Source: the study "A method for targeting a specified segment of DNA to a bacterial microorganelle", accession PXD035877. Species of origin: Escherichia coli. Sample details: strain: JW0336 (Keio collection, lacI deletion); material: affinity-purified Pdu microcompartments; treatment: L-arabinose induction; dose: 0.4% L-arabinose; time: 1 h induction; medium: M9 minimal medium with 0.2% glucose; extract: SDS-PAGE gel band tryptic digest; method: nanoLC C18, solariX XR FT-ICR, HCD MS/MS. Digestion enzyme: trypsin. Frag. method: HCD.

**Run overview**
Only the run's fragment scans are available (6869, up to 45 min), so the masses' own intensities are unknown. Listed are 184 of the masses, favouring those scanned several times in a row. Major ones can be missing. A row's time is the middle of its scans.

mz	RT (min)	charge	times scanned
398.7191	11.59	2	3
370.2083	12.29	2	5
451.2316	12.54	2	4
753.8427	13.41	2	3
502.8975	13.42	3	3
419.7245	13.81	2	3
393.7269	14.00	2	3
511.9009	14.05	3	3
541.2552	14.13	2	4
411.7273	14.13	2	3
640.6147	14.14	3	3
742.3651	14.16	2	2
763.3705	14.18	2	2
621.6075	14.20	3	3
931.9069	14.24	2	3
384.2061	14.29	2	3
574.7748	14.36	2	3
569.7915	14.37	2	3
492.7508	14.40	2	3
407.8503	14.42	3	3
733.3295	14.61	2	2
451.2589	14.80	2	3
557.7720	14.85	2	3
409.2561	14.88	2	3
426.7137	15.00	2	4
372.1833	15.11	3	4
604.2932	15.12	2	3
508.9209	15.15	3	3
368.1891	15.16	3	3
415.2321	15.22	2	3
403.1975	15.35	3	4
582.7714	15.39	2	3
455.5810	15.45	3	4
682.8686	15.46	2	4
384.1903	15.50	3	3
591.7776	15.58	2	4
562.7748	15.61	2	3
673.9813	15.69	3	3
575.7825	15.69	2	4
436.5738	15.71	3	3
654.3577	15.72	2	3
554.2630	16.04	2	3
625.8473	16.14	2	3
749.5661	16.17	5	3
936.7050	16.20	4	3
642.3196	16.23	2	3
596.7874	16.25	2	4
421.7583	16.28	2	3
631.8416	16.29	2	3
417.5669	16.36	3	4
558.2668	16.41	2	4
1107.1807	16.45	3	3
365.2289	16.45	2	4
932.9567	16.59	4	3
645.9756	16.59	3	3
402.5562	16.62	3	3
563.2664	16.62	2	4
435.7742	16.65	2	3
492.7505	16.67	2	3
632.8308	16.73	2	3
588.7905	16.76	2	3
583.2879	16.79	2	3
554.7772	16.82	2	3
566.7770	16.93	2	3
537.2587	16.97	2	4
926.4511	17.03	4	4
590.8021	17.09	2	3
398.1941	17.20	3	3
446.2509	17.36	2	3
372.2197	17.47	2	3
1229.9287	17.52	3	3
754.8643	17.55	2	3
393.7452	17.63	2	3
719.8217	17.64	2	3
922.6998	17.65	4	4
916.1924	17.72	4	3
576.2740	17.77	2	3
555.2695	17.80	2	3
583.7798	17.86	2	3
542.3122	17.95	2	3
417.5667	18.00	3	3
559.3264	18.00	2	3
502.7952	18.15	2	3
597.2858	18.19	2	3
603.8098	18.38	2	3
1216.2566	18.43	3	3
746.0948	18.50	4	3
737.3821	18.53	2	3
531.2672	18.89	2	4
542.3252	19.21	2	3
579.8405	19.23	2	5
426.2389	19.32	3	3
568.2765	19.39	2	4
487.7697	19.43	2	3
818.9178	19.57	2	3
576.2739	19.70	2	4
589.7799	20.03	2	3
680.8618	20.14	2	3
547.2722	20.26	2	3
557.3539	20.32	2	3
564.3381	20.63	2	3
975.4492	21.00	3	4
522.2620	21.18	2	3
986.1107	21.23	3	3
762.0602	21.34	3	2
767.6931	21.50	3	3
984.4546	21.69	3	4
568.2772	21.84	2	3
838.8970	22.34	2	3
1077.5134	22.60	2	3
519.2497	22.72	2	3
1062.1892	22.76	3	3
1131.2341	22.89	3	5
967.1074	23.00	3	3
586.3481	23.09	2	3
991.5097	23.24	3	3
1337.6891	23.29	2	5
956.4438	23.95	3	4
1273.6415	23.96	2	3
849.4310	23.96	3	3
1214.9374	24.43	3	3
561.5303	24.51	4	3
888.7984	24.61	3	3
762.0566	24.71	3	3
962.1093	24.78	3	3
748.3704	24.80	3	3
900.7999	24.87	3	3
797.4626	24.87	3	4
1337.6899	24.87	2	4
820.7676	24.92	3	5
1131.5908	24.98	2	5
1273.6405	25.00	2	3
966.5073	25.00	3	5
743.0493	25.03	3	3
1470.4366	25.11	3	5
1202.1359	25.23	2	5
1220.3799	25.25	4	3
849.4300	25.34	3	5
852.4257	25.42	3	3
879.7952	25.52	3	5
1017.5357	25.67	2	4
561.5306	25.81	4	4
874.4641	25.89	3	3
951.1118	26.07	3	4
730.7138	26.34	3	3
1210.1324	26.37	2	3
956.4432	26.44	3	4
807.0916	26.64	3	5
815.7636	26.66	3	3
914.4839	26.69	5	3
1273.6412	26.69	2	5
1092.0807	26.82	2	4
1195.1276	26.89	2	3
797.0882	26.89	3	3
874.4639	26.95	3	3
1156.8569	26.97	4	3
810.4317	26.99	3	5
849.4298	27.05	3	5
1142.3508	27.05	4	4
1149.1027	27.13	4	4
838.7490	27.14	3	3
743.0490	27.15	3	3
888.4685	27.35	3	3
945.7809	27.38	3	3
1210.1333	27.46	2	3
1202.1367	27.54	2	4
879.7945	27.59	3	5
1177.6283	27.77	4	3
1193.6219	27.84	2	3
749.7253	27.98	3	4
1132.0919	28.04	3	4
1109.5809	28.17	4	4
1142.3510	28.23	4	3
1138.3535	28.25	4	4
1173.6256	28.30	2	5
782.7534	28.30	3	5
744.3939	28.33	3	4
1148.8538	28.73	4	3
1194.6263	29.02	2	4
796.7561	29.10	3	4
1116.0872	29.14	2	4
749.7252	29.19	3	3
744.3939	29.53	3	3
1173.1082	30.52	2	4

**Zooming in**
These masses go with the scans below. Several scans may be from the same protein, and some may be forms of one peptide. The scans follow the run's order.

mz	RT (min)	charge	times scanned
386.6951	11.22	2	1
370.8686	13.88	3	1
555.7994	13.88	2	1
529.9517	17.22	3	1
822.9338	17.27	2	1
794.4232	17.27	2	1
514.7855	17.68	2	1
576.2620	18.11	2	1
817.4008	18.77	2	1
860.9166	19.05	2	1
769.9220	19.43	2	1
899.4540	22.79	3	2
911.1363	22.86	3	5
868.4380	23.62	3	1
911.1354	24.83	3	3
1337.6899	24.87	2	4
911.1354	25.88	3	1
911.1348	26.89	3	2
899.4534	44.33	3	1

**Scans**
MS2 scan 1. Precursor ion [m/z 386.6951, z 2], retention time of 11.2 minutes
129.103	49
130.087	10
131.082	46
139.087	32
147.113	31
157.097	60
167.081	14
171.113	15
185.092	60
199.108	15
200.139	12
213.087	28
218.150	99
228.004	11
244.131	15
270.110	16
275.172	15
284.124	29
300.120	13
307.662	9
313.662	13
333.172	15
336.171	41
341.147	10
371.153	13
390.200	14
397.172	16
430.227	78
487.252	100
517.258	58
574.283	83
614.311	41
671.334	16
Assigned peaks: 147.113 -> y1; 218.150 -> y2; 390.200 -> y3; 487.252 -> y4; 244.131 -> y4 2+; 574.283 -> y5; 671.334 -> y6; 336.171 -> y6 2+; 199.108 -> b2; 129.103 -> y1-H2O; 130.087 -> y1-NH3; 200.139 -> y2-H2O; 171.113 -> a2; 157.097 -> internal PS-CO; 167.081 -> internal PS-H2O; 185.092 -> internal PS; 270.110 -> internal PD(+57.02); 341.147 -> internal PD(+57.02)A
Possible peptides:
1. TPSPD(+57.02)AK - 75%
2. none of these - 25%
Source protein: Biotin carboxyl carrier protein of acetyl-CoA carboxylase (accB, P0ABE0), if the peptide is right

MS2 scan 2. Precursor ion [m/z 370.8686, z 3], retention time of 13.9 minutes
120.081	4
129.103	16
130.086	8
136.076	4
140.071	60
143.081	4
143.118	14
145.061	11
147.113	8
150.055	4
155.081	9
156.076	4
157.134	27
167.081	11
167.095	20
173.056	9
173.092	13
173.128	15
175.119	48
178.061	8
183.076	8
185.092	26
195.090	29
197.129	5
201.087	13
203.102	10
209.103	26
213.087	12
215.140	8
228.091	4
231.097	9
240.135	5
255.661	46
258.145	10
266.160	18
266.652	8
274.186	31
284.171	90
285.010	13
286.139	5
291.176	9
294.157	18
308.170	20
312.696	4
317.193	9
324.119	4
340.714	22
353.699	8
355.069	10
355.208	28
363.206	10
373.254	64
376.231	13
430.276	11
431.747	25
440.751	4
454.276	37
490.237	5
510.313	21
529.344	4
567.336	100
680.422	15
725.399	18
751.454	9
Assigned peaks: 175.119 -> y1; 274.186 -> y2; 373.254 -> y3; 510.313 -> y4; 255.661 -> y4 2+; 567.336 -> y5; 284.171 -> y5 2+; 680.422 -> y6; 340.714 -> y6 2+; 751.454 -> y7; 376.231 -> y7 2+; 440.751 -> y8 2+; 231.097 -> b2; 431.747 -> y8-H2O 2+; 213.087 -> b2-H2O; 203.102 -> a2; 173.092 -> internal EA-CO; 183.076 -> internal EA-H2O; 201.087 -> internal EA; 294.157 -> internal GHV; 308.170 -> internal IGH
Possible peptides:
1. ETEAIGHVVR - 99%
Source protein: Ribosome-binding ATPase YchF (ychF, P0ABU3)

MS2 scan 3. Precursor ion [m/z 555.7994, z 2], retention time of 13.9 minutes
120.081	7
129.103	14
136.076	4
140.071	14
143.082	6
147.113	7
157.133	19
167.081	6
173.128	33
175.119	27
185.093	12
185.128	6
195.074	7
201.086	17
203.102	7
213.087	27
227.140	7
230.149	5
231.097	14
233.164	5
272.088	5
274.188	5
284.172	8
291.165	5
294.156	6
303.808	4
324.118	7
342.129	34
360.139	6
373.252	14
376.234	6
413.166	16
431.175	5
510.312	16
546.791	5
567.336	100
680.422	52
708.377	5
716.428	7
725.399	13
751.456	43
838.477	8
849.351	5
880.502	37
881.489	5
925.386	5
Same neutral mass as scan 2, in a different charge state and at about the same time. The peaks in common include scan 2's y2, y3, y4, y5, y5 2+, y6, y7 and y7 2+.
Assigned peaks: 175.119 -> y1; 274.188 -> y2; 373.252 -> y3; 510.312 -> y4; 567.336 -> y5; 284.172 -> y5 2+; 680.422 -> y6; 751.456 -> y7; 376.234 -> y7 2+; 880.502 -> y8; 231.097 -> b2; 360.139 -> b3; 431.175 -> b4; 213.087 -> b2-H2O; 342.129 -> b3-H2O; 413.166 -> b4-H2O; 203.102 -> a2; 546.791 -> p-H2O 2+; 157.133 -> internal AI-CO; 185.128 -> internal AI; 201.086 -> internal EA; 294.156 -> internal GHV
Possible peptides:
1. ETEAIGHVVR - 99%
Source protein: Ribosome-binding ATPase YchF (ychF, P0ABU3)

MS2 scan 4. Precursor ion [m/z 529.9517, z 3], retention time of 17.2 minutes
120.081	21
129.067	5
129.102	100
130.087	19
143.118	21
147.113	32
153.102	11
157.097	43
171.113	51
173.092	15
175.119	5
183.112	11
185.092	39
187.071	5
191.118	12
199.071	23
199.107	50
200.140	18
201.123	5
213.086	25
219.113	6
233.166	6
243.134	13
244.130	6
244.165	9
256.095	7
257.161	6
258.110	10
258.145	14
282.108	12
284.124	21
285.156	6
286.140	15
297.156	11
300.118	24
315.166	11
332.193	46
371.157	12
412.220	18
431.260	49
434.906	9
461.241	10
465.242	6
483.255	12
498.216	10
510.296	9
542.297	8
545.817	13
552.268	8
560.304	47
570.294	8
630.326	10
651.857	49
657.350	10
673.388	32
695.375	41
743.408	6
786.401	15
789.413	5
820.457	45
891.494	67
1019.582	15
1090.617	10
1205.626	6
Assigned peaks: 147.113 -> y1; 332.193 -> y3; 431.260 -> y4; 560.304 -> y5; 673.388 -> y6; 820.457 -> y7; 891.494 -> y8; 1019.582 -> y9; 510.296 -> y9 2+; 1090.617 -> y10; 545.817 -> y10 2+; 651.857 -> y12 2+; 434.906 -> y12 3+; 695.375 -> y13 2+; 199.107 -> b2; 286.140 -> b3; 498.216 -> b5; 129.102 -> y1-H2O; 130.087 -> y1-NH3; 257.161 -> y2-H2O; 315.166 -> y3-NH3; 542.297 -> y5-H2O; 570.294 -> b11-H2O 2+; 171.113 -> a2; 258.145 -> a3; 157.097 -> internal VG; 185.092 -> internal PS; 187.071 -> internal DA; 191.118 -> internal AF-CO; 200.140 -> internal AK; 213.086 -> internal PD; 219.113 -> internal AF; 243.134 -> internal IE; 282.108 -> internal SPD-H2O; 284.124 -> internal PDA; 285.156 -> internal VGQ; 300.118 -> internal SPD; 371.157 -> internal SPDA; 412.220 -> internal PDAK; 461.241 -> internal AFIE; 483.255 -> internal PDAKA; 630.326 -> internal PDAKAF; 120.081 -> immonium F
Possible peptides:
1. TPSPDAKAFIEVGQK - 99%
Source protein: Biotin carboxyl carrier protein of acetyl-CoA carboxylase (accB, P0ABE0)

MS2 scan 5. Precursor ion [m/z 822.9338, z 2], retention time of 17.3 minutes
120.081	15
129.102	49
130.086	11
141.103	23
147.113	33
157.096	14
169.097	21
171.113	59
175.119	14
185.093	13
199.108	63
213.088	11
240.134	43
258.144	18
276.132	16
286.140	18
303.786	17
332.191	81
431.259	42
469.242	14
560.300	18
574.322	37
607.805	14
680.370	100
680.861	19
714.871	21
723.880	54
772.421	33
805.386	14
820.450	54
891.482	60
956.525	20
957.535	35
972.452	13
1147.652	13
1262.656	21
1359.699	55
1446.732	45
Relative to scan 4, the neutral mass is about 57.02 Da heavier. Shared peaks include that scan's b2, b3, y1, y3, y4, y5, y7 and y8. Shifted by that mass, divided by the ion's charge: that scan's y10 to 1147.652, y10 2+ to 574.322, y12 2+ to 680.370, y13 2+ to 723.880.
Assigned peaks: 147.113 -> y1; 332.191 -> y3; 431.259 -> y4; 560.300 -> y5; 820.450 -> y7; 891.482 -> y8; 1147.652 -> y10; 574.322 -> y10 2+; 1262.656 -> y11; 680.370 -> y12 2+; 1446.732 -> y13; 723.880 -> y13 2+; 772.421 -> y14 2+; 199.108 -> b2; 286.140 -> b3; 607.805 -> b11 2+; 129.102 -> y1-H2O; 130.086 -> y1-NH3; 714.871 -> y13-H2O 2+; 171.113 -> a2; 258.144 -> a3; 157.096 -> internal VG; 185.093 -> internal PS; 213.088 -> internal PD; 469.242 -> internal PDAK(+57.02); 120.081 -> immonium F
Possible peptides:
1. TPSPDAK(+57.02)AFIEVGQK - 65%
2. TPSPD(+57.02)AKAFIEVGQK - 10%
3. none of these - 25%
Localization is not certain.
Source protein: Biotin carboxyl carrier protein of acetyl-CoA carboxylase (accB, P0ABE0), if the peptide is right

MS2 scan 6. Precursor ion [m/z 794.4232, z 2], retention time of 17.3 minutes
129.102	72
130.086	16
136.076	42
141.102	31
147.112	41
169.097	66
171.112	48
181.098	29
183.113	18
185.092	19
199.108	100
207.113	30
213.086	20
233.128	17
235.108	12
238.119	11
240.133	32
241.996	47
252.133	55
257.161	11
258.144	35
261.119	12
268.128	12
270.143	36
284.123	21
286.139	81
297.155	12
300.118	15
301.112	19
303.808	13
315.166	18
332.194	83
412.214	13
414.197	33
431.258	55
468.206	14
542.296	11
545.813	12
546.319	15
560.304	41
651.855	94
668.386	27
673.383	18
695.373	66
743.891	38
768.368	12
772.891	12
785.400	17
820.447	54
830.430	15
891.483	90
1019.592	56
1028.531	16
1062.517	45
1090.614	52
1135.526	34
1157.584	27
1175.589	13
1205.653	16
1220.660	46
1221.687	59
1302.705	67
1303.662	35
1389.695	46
The same neutral mass as scan 4, in a different charge state and at about the same time. The peaks in common include that scan's y6, y7, y8, y9, y10, y10 2+, y12 2+ and y13 2+.
Assigned peaks: 147.112 -> y1; 332.194 -> y3; 431.258 -> y4; 560.304 -> y5; 673.383 -> y6; 820.447 -> y7; 891.483 -> y8; 1019.592 -> y9; 1090.614 -> y10; 545.813 -> y10 2+; 1205.653 -> y11; 1302.705 -> y12; 651.855 -> y12 2+; 695.373 -> y13 2+; 743.891 -> y14 2+; 199.108 -> b2; 286.139 -> b3; 1028.531 -> b10; 1157.584 -> b11; 129.102 -> y1-H2O; 130.086 -> y1-NH3; 257.161 -> y2-H2O; 315.166 -> y3-NH3; 542.296 -> y5-H2O; 181.098 -> b2-H2O; 268.128 -> b3-H2O; 171.112 -> a2; 258.144 -> a3; 185.092 -> internal PS; 213.086 -> internal PD; 284.123 -> internal PDA; 300.118 -> internal SPD; 414.197 -> internal EVGQ; 468.206 -> internal PSPDA; 546.319 -> y10 2+ isotope
Possible peptides:
1. TPSPDAKAFIEVGQK - 99%
Source protein: Biotin carboxyl carrier protein of acetyl-CoA carboxylase (accB, P0ABE0)

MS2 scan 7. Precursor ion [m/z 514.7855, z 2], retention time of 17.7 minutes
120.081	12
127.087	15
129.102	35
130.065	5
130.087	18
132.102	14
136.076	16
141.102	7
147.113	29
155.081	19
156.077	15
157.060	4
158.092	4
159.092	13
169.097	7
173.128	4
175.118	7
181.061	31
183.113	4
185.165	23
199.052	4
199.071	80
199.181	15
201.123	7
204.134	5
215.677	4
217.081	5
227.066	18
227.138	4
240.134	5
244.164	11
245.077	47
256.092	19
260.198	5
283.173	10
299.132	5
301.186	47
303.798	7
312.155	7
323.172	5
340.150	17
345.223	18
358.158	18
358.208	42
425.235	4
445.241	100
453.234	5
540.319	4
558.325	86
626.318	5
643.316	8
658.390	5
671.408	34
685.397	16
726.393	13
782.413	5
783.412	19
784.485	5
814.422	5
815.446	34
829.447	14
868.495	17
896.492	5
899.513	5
Assigned peaks: 147.113 -> y1; 204.134 -> y2; 301.186 -> y3; 358.208 -> y4; 445.241 -> y5; 558.325 -> y6; 671.408 -> y7; 784.485 -> y8; 899.513 -> y9; 245.077 -> b2; 358.158 -> b3; 129.102 -> y1-H2O; 130.087 -> y1-NH3; 540.319 -> y6-H2O; 227.066 -> b2-H2O; 340.150 -> b3-H2O; 453.234 -> b4-H2O; 217.081 -> a2; 127.087 -> internal GP-CO; 155.081 -> internal GP; 173.128 -> internal IS-CO; 183.113 -> internal IS-H2O; 201.123 -> internal IS; 299.132 -> internal SGPG
Possible peptides:
1. EDLLISGPGK - 99%
Source protein: NADH-quinone oxidoreductase subunit I (nuoI, P0AFD8)

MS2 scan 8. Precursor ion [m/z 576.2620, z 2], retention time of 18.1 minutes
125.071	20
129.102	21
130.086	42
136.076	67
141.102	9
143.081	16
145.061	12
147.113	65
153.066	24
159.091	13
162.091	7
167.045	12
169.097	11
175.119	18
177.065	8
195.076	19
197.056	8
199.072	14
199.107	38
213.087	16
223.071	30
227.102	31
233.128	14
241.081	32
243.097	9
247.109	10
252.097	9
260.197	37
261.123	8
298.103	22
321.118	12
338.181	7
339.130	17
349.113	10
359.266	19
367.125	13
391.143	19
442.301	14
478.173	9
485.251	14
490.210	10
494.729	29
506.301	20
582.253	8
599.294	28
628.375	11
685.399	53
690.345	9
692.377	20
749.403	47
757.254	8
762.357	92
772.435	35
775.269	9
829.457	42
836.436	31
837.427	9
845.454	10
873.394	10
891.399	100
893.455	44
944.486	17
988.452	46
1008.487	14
Assigned peaks: 175.119 -> y1; 338.181 -> y2; 485.251 -> y3; 599.294 -> y4; 762.357 -> y5; 891.399 -> y6; 988.452 -> y7; 494.729 -> y7 2+; 261.123 -> b2; 873.394 -> y6-H2O; 233.128 -> a2; 136.076 -> immonium Y
Possible peptides:
1. YPEYNFYR - 99%
Source protein: NADH-quinone oxidoreductase subunit I (nuoI, P0AFD8)

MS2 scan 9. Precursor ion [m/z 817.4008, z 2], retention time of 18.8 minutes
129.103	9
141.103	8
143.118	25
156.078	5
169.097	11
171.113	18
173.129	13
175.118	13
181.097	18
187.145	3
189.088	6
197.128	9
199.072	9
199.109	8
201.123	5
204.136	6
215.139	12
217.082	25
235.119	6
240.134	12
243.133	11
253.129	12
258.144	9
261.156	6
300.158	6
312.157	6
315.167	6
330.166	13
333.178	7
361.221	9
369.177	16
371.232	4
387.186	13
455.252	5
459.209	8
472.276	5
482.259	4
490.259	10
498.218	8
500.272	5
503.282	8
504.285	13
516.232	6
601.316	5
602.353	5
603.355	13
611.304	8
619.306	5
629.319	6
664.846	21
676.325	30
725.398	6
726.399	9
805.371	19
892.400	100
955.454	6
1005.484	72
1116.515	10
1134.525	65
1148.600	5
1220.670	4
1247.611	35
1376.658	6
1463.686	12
Assigned peaks: 175.118 -> y1; 361.221 -> y3; 490.259 -> y4; 619.306 -> y5; 676.325 -> y6; 805.371 -> y7; 892.400 -> y8; 1005.484 -> y9; 1134.525 -> y10; 1247.611 -> y11; 1376.658 -> y12; 1463.686 -> y13; 171.113 -> b2; 258.144 -> b3; 387.186 -> b4; 500.272 -> b5; 629.319 -> b6; 1116.515 -> y10-H2O; 240.134 -> b3-H2O; 369.177 -> b4-H2O; 482.259 -> b5-H2O; 611.304 -> b6-H2O; 143.118 -> a2; 472.276 -> a5; 601.316 -> a6; 173.129 -> internal IS-CO; 189.088 -> internal SE-CO; 199.072 -> internal SE-H2O; 201.123 -> internal IS; 215.139 -> internal EL-CO; 217.082 -> internal SE; 243.133 -> internal EL; 312.157 -> internal ISE-H2O; 330.166 -> internal ISE; 459.209 -> internal SELE
Possible peptides:
1. GISELEISEGEESVR - 99%
Source protein: Biotin carboxyl carrier protein of acetyl-CoA carboxylase (accB, P0ABE0)

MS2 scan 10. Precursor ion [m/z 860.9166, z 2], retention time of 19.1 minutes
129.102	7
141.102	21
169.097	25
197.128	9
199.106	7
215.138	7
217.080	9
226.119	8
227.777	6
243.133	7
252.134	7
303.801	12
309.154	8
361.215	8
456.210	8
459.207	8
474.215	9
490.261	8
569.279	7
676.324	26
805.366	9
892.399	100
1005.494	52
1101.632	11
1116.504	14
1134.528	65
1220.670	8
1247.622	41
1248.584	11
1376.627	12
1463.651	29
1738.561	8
Relative to scan 9, this peptide measures about 87.03 Da heavier. Recurring here: scan 9's y3, y4, y6, y7, y8, y9, y10 and y11. Moved by the same mass: that scan's b4 to 474.215 (b5 here).
Assigned peaks: 361.215 -> y3; 490.261 -> y4; 676.324 -> y6; 805.366 -> y7; 892.399 -> y8; 1005.494 -> y9; 1134.528 -> y10; 1247.622 -> y11; 1376.627 -> y12; 474.215 -> b5; 1116.504 -> y10-H2O; 456.210 -> b5-H2O; 215.138 -> internal EL-CO; 217.080 -> internal SE; 243.133 -> internal EL; 459.207 -> internal SELE
Possible peptides:
1. SGISELEISEGEESVR - 99%
Source protein: Biotin carboxyl carrier protein of acetyl-CoA carboxylase (accB, P0ABE0)

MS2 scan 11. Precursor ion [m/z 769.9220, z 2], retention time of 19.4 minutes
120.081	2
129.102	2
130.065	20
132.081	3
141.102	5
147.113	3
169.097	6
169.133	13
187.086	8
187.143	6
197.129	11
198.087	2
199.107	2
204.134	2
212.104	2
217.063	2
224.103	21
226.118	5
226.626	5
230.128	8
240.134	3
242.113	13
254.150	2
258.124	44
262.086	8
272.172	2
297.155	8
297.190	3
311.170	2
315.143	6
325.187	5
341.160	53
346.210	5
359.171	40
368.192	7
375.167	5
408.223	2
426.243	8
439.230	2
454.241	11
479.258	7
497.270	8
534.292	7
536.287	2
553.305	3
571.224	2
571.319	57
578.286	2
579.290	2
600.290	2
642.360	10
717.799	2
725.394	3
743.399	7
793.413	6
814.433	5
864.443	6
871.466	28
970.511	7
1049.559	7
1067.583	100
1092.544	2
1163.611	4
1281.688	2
Assigned peaks: 147.113 -> y1; 204.134 -> y2; 346.210 -> y4; 571.319 -> y6; 642.360 -> y7; 743.399 -> y8; 814.433 -> y9; 871.466 -> y10; 1067.583 -> y12; 534.292 -> y12 2+; 258.124 -> b2; 359.171 -> b3; 725.394 -> b7; 129.102 -> y1-H2O; 1049.559 -> y12-H2O; 341.160 -> b3-H2O; 454.241 -> b4-H2O; 230.128 -> a2; 141.102 -> internal AP-CO; 169.097 -> internal AP; 169.133 -> internal PV-CO; 197.129 -> internal PV; 226.118 -> internal PQ; 254.150 -> internal PVG; 297.155 -> internal APQ; 325.187 -> internal PVGA; 368.192 -> internal APQA; 497.270 -> internal PVGATA
Possible peptides:
1. AWTIPVGATAPQAAGK - 99%
Source protein: Ribosome-binding ATPase YchF (ychF, P0ABU3)

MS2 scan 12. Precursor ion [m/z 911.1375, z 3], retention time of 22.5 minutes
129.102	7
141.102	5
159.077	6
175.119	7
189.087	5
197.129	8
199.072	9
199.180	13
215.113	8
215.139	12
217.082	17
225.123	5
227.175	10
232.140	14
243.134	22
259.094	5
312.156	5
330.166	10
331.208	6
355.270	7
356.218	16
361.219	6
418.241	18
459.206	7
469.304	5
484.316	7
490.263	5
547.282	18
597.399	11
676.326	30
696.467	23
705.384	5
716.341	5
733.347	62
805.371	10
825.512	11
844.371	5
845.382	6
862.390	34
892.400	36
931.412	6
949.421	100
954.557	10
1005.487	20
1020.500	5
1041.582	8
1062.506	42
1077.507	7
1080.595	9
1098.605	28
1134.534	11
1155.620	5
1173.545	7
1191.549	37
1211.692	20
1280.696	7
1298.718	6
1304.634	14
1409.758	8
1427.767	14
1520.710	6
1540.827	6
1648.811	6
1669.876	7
Assigned peaks: no assignments
Possible peptides: no peptide assigned

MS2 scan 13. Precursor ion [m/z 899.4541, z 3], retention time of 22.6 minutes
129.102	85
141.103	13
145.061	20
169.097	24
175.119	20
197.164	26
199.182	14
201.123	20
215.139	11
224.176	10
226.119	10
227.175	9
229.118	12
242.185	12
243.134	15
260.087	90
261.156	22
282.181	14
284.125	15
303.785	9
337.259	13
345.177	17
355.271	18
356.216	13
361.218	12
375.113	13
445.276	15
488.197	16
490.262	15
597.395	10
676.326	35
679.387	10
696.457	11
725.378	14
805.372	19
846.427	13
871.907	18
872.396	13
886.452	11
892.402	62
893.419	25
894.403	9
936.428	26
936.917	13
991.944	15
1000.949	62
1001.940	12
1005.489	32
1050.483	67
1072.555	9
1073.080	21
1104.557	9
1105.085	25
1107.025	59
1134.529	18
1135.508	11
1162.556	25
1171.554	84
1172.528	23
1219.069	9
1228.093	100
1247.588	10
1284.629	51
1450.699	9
Against scan 10, this peptide measures about 975.52 Da heavier. Recurring here: that scan's y3, y4, y6, y7, y8, y9 and y10.
Assigned peaks: 175.119 -> y1; 361.218 -> y3; 490.262 -> y4; 676.326 -> y6; 805.372 -> y7; 892.402 -> y8; 1005.489 -> y9; 1134.529 -> y10; 871.907 -> y16 2+; 936.428 -> y17 2+; 1000.949 -> y18 2+; 1050.483 -> y19 2+; 1107.025 -> y20 2+; 1171.554 -> y21 2+; 1228.093 -> y22 2+; 1284.629 -> y23 2+; 242.185 -> b2; 355.271 -> b3; 597.395 -> b5; 696.457 -> b6; 725.378 -> b13 2+; 846.427 -> b15 2+; 991.944 -> y18-H2O 2+; 1162.556 -> y21-H2O 2+; 1219.069 -> y22-H2O 2+; 224.176 -> b2-H2O; 337.259 -> b3-H2O; 145.061 -> internal SG; 199.182 -> internal LI-CO; 201.123 -> internal IS; 215.139 -> internal IE-CO; 227.175 -> internal LI; 229.118 -> internal VE; 243.134 -> internal IE; 345.177 -> internal SGIS; 356.216 -> internal LIE
Possible peptides:
1. KLIELVEESGISELEISEGEESVR with a sodium ion in place of a proton (+21.982 Da) (unlocalised) - 90%
Source protein: Biotin carboxyl carrier protein of acetyl-CoA carboxylase (accB, P0ABE0)

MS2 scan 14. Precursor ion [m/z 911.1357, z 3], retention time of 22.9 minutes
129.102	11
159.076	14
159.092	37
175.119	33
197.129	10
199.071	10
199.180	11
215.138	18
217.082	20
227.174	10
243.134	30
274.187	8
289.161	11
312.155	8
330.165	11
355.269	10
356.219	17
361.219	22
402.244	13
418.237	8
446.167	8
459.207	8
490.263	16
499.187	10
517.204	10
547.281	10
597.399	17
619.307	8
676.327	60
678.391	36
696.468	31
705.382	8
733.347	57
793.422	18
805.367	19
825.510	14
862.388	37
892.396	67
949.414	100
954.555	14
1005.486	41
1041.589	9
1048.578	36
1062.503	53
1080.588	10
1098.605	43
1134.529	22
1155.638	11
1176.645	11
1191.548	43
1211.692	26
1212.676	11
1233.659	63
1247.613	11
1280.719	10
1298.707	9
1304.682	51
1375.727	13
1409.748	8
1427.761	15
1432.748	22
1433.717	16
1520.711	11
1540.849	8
Assigned peaks: 175.119 -> y1; 274.187 -> y2; 361.219 -> y3; 490.263 -> y4; 619.307 -> y5; 676.327 -> y6; 805.367 -> y7; 892.396 -> y8; 1005.486 -> y9; 1191.548 -> y10; 1520.711 -> y13; 355.269 -> b3; 597.399 -> b5; 696.468 -> b6; 825.510 -> b7; 954.555 -> b8; 1041.589 -> b9; 1098.605 -> b10; 1211.692 -> b11; 1298.707 -> b12; 1427.761 -> b13; 1540.849 -> b14; 1080.588 -> b10-H2O; 1280.719 -> b12-H2O; 1409.748 -> b13-H2O; 705.382 -> b13-H2O 2+; 312.155 -> internal ISE-H2O; 330.165 -> internal ISE; 356.219 -> internal LIE
Possible peptides:
1. KLIELVEESGISELE(+57.02)ISEGEESVR - 30%
2. KLIELVEESGISELEISEGE(+57.02)ESVR - 20%
3. KLIELVEESGISELEISE(+57.02)GEESVR - 20%
4. none of these - 30%
Localization is not certain.
Source protein: Biotin carboxyl carrier protein of acetyl-CoA carboxylase (accB, P0ABE0), if the peptide is right

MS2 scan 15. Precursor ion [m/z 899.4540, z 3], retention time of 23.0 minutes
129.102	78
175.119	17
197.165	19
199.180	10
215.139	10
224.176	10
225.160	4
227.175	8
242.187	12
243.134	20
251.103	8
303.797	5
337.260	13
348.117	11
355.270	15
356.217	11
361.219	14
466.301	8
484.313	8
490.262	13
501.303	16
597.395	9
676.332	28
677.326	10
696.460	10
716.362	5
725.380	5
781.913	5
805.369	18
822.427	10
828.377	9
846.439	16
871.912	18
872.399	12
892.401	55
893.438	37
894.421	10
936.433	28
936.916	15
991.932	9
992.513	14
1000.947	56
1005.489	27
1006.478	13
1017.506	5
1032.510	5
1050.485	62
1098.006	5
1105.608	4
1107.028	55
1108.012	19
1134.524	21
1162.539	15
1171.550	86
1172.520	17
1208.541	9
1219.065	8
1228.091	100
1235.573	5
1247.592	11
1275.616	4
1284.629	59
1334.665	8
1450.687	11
The same precursor as scan 13 and at about the same time. Recurring here: scan 13's y16 2+, y17 2+, y18 2+, y19 2+, y20 2+, y21 2+, y22 2+ and y23 2+.
Assigned peaks: 175.119 -> y1; 361.219 -> y3; 490.262 -> y4; 676.332 -> y6; 805.369 -> y7; 892.401 -> y8; 1005.489 -> y9; 1134.524 -> y10; 871.912 -> y16 2+; 936.433 -> y17 2+; 1000.947 -> y18 2+; 1050.485 -> y19 2+; 1107.028 -> y20 2+; 1171.550 -> y21 2+; 1228.091 -> y22 2+; 1284.629 -> y23 2+; 242.187 -> b2; 355.270 -> b3; 484.313 -> b4; 597.395 -> b5; 696.460 -> b6; 725.380 -> b13 2+; 781.913 -> b14 2+; 846.439 -> b15 2+; 991.932 -> y18-H2O 2+; 1098.006 -> y20-H2O 2+; 1162.539 -> y21-H2O 2+; 1275.616 -> y23-H2O 2+; 224.176 -> b2-H2O; 225.160 -> b2-NH3; 337.260 -> b3-H2O; 466.301 -> b4-H2O; 716.362 -> b13-H2O 2+; 893.438 -> p-H2O 3+; 199.180 -> internal LI-CO; 215.139 -> internal IE-CO; 227.175 -> internal LI; 243.134 -> internal IE; 356.217 -> internal LIE
Possible peptides:
1. KLIELVEESGISELEISEGEESVR, carrying a sodium ion in place of a proton (+21.982 Da) at an undetermined site - 90%
Source protein: Biotin carboxyl carrier protein of acetyl-CoA carboxylase (accB, P0ABE0)

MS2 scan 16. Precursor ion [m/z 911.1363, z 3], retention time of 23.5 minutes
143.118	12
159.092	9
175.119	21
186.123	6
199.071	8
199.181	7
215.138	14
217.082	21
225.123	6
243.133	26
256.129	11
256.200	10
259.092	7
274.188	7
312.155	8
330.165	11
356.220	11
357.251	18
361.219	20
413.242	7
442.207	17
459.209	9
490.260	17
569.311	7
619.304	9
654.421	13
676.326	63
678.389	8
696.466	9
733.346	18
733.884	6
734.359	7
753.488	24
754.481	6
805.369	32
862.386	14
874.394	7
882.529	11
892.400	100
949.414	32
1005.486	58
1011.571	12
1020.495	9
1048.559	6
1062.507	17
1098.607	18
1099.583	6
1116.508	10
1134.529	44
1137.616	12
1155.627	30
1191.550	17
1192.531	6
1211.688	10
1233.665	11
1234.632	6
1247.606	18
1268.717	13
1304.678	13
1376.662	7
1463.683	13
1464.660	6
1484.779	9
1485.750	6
Compared with scan 13, this peptide measures about 35.05 Da heavier. The peaks in common include scan 13's y1, y3, y4, y6, y7, y8, y9 and y10.
Assigned peaks: 175.119 -> y1; 274.188 -> y2; 361.219 -> y3; 490.260 -> y4; 619.304 -> y5; 676.326 -> y6; 805.369 -> y7; 892.400 -> y8; 1005.486 -> y9; 1134.529 -> y10; 1247.606 -> y11; 1376.662 -> y12; 1463.683 -> y13; 654.421 -> b5; 753.488 -> b6; 882.529 -> b7; 1011.571 -> b8; 1098.607 -> b9; 1155.627 -> b10; 1268.717 -> b11; 1484.779 -> b13; 874.394 -> y8-H2O; 1116.508 -> y10-H2O; 1137.616 -> b10-H2O; 569.311 -> b10-H2O 2+; 733.884 -> b13-H2O 2+; 199.071 -> internal ES-H2O; 215.138 -> internal IE-CO; 217.082 -> internal ES; 225.123 -> internal IE-H2O; 243.133 -> internal IE; 259.092 -> internal EE; 312.155 -> internal ISE-H2O; 330.165 -> internal ISE; 356.220 -> internal LIE; 459.209 -> internal SELE
Possible peptides:
1. K(+57.02)LIELVEESGISELEISEGEESVR - 55%
2. KLIE(+57.02)LVEESGISELEISEGEESVR - 15%
3. none of these - 30%
Localization is not certain.
Source protein: Biotin carboxyl carrier protein of acetyl-CoA carboxylase (accB, P0ABE0), if the peptide is right

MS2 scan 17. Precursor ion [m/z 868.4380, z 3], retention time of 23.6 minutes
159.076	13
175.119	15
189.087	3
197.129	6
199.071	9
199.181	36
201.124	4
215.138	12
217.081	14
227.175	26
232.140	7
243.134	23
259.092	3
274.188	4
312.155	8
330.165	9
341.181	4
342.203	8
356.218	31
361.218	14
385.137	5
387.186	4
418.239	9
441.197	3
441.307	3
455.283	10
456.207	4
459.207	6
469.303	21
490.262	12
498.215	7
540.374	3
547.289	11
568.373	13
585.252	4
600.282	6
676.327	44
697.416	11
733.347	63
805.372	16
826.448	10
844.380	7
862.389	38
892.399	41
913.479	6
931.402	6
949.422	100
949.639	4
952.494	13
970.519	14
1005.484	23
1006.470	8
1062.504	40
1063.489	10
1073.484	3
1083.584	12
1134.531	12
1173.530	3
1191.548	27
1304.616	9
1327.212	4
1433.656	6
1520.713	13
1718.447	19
Compared with scan 9, this peptide measures about 969.51 Da heavier. Shared peaks include scan 9's y1, y3 and y4.
Assigned peaks: 175.119 -> y1; 274.188 -> y2; 361.218 -> y3; 490.262 -> y4; 676.327 -> y5; 733.347 -> y6; 862.389 -> y7; 949.422 -> y8; 1062.504 -> y9; 1191.548 -> y10; 1304.616 -> y11; 1433.656 -> y12; 1520.713 -> y13; 227.175 -> b2; 356.218 -> b3; 469.303 -> b4; 568.373 -> b5; 697.416 -> b6; 826.448 -> b7; 913.479 -> b8; 970.519 -> b9; 1083.584 -> b10; 844.380 -> y7-H2O; 931.402 -> y8-H2O; 1173.530 -> y10-H2O; 952.494 -> b9-H2O; 199.181 -> a2; 441.307 -> a4; 540.374 -> a5; 189.087 -> internal ES-CO; 199.071 -> internal ES-H2O; 201.124 -> internal IS; 215.138 -> internal IE-CO; 217.081 -> internal ES; 243.134 -> internal IE; 259.092 -> internal EE; 312.155 -> internal ISE-H2O; 330.165 -> internal ISE; 342.203 -> internal ELV; 387.186 -> internal ESGI; 455.283 -> internal IELV; 459.207 -> internal SELE
Possible peptides:
1. LIELVEESGISELEISEGE(+57.02)ESVR - 50%
2. LIELVEESGISELEISEGEE(+57.02)SVR - 15%
3. LIELVEESGISELEISE(+57.02)GEESVR - 10%
4. none of these - 25%
Localization is not certain.
Source protein: Biotin carboxyl carrier protein of acetyl-CoA carboxylase (accB, P0ABE0), if the peptide is right

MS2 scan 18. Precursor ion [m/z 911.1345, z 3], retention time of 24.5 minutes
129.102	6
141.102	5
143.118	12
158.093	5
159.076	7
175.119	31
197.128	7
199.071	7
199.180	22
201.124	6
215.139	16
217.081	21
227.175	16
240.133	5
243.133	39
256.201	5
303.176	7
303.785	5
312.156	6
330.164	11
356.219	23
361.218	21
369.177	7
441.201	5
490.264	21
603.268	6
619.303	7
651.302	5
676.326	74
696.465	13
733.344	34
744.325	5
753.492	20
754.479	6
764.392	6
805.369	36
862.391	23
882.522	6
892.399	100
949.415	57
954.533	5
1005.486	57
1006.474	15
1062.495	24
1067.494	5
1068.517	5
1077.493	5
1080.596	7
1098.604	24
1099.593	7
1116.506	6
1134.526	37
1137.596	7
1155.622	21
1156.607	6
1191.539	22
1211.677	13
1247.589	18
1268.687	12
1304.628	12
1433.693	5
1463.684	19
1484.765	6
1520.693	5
Assigned peaks: no assignments
Possible peptides: no peptide assigned

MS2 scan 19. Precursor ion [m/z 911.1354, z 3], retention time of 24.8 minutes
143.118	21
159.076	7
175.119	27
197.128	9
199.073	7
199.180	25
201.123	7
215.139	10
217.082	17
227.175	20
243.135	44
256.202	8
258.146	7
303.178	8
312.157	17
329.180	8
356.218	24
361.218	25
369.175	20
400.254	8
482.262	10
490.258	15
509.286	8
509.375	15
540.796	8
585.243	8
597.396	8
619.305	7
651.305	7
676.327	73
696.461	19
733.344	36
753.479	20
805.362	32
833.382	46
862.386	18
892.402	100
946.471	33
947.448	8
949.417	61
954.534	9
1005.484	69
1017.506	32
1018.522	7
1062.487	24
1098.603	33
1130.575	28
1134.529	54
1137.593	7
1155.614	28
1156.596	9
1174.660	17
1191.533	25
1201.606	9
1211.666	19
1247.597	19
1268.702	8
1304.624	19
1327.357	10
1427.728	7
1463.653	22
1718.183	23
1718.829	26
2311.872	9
Assigned peaks: 175.119 -> y1; 361.218 -> y3; 490.258 -> y4; 619.305 -> y5; 676.327 -> y6; 805.362 -> y7; 892.402 -> y8; 1005.484 -> y9; 1134.529 -> y10; 1247.597 -> y11; 597.396 -> b5; 696.461 -> b6; 1098.603 -> b9; 1155.614 -> b10; 1268.702 -> b11; 540.796 -> b9-H2O 2+; 1137.593 -> b10-H2O; 258.146 -> internal SGI; 356.218 -> internal LIE
Possible peptides:
1. KLIELVE(+57.02)ESGISELEISEGEESVR - 30%
2. KLIELVEE(+57.02)SGISELEISEGEESVR - 30%
3. KLIELVEESGISE(+57.02)LEISEGEESVR - 5%
4. none of these - 35%
Localization is not certain.
Source protein: Biotin carboxyl carrier protein of acetyl-CoA carboxylase (accB, P0ABE0), if the peptide is right

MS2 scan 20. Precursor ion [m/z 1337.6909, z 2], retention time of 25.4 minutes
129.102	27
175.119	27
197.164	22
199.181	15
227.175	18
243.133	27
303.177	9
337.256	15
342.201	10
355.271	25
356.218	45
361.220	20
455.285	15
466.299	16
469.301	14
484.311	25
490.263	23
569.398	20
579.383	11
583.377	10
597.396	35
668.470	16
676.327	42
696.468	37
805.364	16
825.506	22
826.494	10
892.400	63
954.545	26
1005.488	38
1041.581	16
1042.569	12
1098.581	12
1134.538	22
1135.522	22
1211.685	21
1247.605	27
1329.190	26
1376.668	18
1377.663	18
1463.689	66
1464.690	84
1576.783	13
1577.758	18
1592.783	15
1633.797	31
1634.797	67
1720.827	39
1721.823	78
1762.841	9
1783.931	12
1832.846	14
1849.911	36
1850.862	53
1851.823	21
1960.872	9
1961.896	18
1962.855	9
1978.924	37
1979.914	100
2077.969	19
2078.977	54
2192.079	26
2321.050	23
Against scan 15, this peptide measures about 21.97 Da lighter. The peaks in common include that scan's y1, y3, y4, y6, y7, y8, y9 and y10.
Assigned peaks: 175.119 -> y1; 361.220 -> y3; 490.263 -> y4; 676.327 -> y6; 805.364 -> y7; 892.400 -> y8; 1005.488 -> y9; 1134.538 -> y10; 1247.605 -> y11; 1376.668 -> y12; 1463.689 -> y13; 1576.783 -> y14; 1633.797 -> y15; 1720.827 -> y16; 1978.924 -> y18; 2077.969 -> y19; 355.271 -> b3; 484.311 -> b4; 597.396 -> b5; 696.468 -> b6; 825.506 -> b7; 954.545 -> b8; 1041.581 -> b9; 1211.685 -> b11; 1832.846 -> y17-NH3; 1960.872 -> y18-H2O; 1961.896 -> y18-NH3; 337.256 -> b3-H2O; 466.299 -> b4-H2O; 579.383 -> b5-H2O; 668.470 -> a6; 1329.190 -> p-NH3 2+; 199.181 -> internal LI-CO; 227.175 -> internal LI; 243.133 -> internal IE; 342.201 -> internal ELV; 356.218 -> internal LIE; 455.285 -> internal IELV; 469.301 -> internal LIEL; 1377.663 -> y12 isotope; 1464.690 -> y13 isotope; 1721.823 -> y16 isotope
Possible peptides:
1. KLIELVEESGISELEISEGEESVR - 99%
Source protein: Biotin carboxyl carrier protein of acetyl-CoA carboxylase (accB, P0ABE0)

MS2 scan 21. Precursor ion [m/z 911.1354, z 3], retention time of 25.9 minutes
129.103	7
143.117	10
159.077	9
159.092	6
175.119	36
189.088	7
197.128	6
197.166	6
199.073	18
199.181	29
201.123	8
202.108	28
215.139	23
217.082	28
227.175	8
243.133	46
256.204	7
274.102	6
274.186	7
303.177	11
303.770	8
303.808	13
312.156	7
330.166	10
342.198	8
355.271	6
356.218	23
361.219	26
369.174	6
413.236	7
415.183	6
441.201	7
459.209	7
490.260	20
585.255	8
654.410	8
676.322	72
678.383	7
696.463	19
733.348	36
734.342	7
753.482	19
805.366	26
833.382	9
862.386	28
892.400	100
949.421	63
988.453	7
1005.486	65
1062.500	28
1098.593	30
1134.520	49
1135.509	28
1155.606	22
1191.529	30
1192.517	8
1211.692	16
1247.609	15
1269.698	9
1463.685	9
Assigned peaks: 175.119 -> y1; 274.186 -> y2; 361.219 -> y3; 490.260 -> y4; 676.322 -> y6; 805.366 -> y7; 892.400 -> y8; 1005.486 -> y9; 1134.520 -> y10; 1247.609 -> y11; 1463.685 -> y13; 355.271 -> b3; 654.410 -> b5; 753.482 -> b6; 1098.593 -> b9; 1155.606 -> b10; 678.383 -> b12 2+; 988.453 -> y9-NH3; 189.088 -> internal ES-CO; 199.073 -> internal ES-H2O; 199.181 -> internal LI-CO; 201.123 -> internal IS; 215.139 -> internal EL-CO; 217.082 -> internal ES; 227.175 -> internal LI; 243.133 -> internal EL; 274.102 -> internal ESG; 312.156 -> internal ISE-H2O; 330.166 -> internal ISE; 356.218 -> internal LEI; 413.236 -> internal LIE(+57.02); 459.209 -> internal SELE
Possible peptides:
1. KLIE(+57.02)LVEESGISELEISEGEESVR - 45%
2. KLIELVE(+57.02)ESGISELEISEGEESVR - 10%
3. KLIELVEE(+57.02)SGISELEISEGEESVR - 10%
4. none of these - 35%
Localization is not certain.
Source protein: Biotin carboxyl carrier protein of acetyl-CoA carboxylase (accB, P0ABE0), if the peptide is right

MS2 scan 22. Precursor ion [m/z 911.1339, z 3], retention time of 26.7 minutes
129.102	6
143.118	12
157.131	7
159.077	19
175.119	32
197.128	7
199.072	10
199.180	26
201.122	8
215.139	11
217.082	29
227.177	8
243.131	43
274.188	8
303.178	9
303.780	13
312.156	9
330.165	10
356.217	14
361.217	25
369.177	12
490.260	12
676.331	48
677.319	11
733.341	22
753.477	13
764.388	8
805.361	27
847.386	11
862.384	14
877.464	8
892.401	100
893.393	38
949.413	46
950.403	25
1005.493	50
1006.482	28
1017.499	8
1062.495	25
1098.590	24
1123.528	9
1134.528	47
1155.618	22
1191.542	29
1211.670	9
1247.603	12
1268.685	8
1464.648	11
Compared with scan 20, the neutral mass is about 57.01 Da heavier. Shared peaks include that scan's y3, y4, y6, y7, y8, y9, y10 and y11. Shifted by that mass: scan 20's b6 to 753.477, b9 to 1098.590, b11 to 1268.685.
Assigned peaks: 175.119 -> y1; 274.188 -> y2; 361.217 -> y3; 490.260 -> y4; 676.331 -> y6; 805.361 -> y7; 892.401 -> y8; 1005.493 -> y9; 1134.528 -> y10; 1247.603 -> y11; 753.477 -> b6; 1098.590 -> b9; 1155.618 -> b10; 1268.685 -> b11; 199.072 -> internal ES-H2O; 199.180 -> internal LI-CO; 201.122 -> internal IS; 215.139 -> internal EL-CO; 217.082 -> internal ES; 227.177 -> internal LI; 243.131 -> internal EL; 312.156 -> internal ISE-H2O; 330.165 -> internal ISE; 356.217 -> internal LEI
Possible peptides:
1. KLIE(+57.02)LVEESGISELEISEGEESVR - 55%
2. K(+57.02)LIELVEESGISELEISEGEESVR - 5%
3. KLIELVE(+57.02)ESGISELEISEGEESVR - 5%
4. KLIELVEE(+57.02)SGISELEISEGEESVR - 5%
5. none of these - 30%
Localization is not certain.
Source protein: Biotin carboxyl carrier protein of acetyl-CoA carboxylase (accB, P0ABE0), if the peptide is right

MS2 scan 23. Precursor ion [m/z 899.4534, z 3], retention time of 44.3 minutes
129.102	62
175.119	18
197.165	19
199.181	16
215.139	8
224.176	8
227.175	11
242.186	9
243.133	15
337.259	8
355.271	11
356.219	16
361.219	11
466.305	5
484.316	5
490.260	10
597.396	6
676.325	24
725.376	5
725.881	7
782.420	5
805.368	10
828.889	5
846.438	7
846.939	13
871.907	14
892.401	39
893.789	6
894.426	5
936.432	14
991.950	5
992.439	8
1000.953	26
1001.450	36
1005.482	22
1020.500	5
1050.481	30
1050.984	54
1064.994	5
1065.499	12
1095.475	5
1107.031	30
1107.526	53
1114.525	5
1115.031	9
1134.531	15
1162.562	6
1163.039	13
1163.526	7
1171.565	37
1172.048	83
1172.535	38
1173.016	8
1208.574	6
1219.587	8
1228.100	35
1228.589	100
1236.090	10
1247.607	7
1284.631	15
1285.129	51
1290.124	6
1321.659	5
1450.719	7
The same precursor as scan 15, but 21 min later. A modification may sit on another residue here, which would move the fragments between the two sites. Recurring here: scan 15's y9, y10, y17 2+, y18 2+, y19 2+, y20 2+, y22 2+ and y23 2+.
Assigned peaks: 175.119 -> y1; 361.219 -> y3; 490.260 -> y4; 676.325 -> y6; 805.368 -> y7; 892.401 -> y8; 1005.482 -> y9; 1134.531 -> y10; 1247.607 -> y11; 936.432 -> y17 2+; 1000.953 -> y18 2+; 1050.481 -> y19 2+; 1107.031 -> y20 2+; 1228.100 -> y22 2+; 1284.631 -> y23 2+; 242.186 -> b2; 355.271 -> b3; 484.316 -> b4; 597.396 -> b5; 725.376 -> b13 2+; 846.438 -> b15 2+; 991.950 -> y18-H2O 2+; 992.439 -> y18-NH3 2+; 1163.039 -> y21-NH3 2+; 1219.587 -> y22-NH3 2+; 224.176 -> b2-H2O; 337.259 -> b3-H2O; 466.305 -> b4-H2O; 893.789 -> p-NH3 3+; 356.219 -> internal LIE; 725.881 -> b13 2+ isotope; 846.939 -> b15 2+ isotope; 1001.450 -> y18 2+ isotope; 1050.984 -> y19 2+ isotope; 1107.526 -> y20 2+ isotope
Possible peptides:
1. KLIELVEESGISELEISEGEESVR and a sodium ion in place of a proton (+21.982 Da), position not fixed by the fragments - 90%
Source protein: Biotin carboxyl carrier protein of acetyl-CoA carboxylase (accB, P0ABE0)

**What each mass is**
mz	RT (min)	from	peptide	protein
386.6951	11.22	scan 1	TPSPD(+57.02)AK (uncertain)	accB, if the peptide is right
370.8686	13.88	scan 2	ETEAIGHVVR	ychF
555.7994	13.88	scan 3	ETEAIGHVVR	ychF
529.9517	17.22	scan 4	TPSPDAKAFIEVGQK	accB
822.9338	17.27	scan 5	TPSPDAK(+57.02)AFIEVGQK (uncertain)	accB, if the peptide is right
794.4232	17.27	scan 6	TPSPDAKAFIEVGQK	accB
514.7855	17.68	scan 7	EDLLISGPGK	nuoI
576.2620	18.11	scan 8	YPEYNFYR	nuoI
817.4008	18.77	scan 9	GISELEISEGEESVR	accB
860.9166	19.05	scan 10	SGISELEISEGEESVR	accB
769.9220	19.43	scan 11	AWTIPVGATAPQAAGK	ychF
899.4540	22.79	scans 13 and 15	KLIELVEESGISELEISEGEESVR with a sodium ion in place of a proton (+21.982 Da); the site is not settled	accB
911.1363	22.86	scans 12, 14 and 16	K(+57.02)LIELVEESGISELEISEGEESVR (uncertain)	accB, if the peptide is right
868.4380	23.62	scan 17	LIELVEESGISELEISEGE(+57.02)ESVR (uncertain)	accB, if the peptide is right
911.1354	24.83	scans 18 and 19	KLIELVE(+57.02)ESGISELEISEGEESVR (only a guess)	accB, if the peptide is right
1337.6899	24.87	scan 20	KLIELVEESGISELEISEGEESVR	accB
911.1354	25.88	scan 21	KLIE(+57.02)LVEESGISELEISEGEESVR (only a guess)	accB, if the peptide is right
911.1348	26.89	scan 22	KLIE(+57.02)LVEESGISELEISEGEESVR (uncertain)	accB, if the peptide is right
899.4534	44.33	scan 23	KLIELVEESGISELEISEGEESVR plus a sodium ion in place of a proton (+21.982 Da), site not determined	accB

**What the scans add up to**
- Scans 2, 3 and 11: 2 peptides of Ribosome-binding ATPase YchF (ychF, P0ABU3). These scans cover residues 96-105 and 292-307 of its 363 residues.
- Scans 4, 6, 9, 10, 13, 15, 20 and 23: 4 peptides of Biotin carboxyl carrier protein of acetyl-CoA carboxylase (accB, P0ABE0). These scans cover residues 8-31 and 94-108 of its 156 residues. Scans 1, 5, 14, 16, 17, 19, 21 and 22 may belong here too.
- Scans 7 and 8: 2 peptides of NADH-quinone oxidoreductase subunit I (nuoI, P0AFD8). These scans cover residues 135-152 of its 180 residues.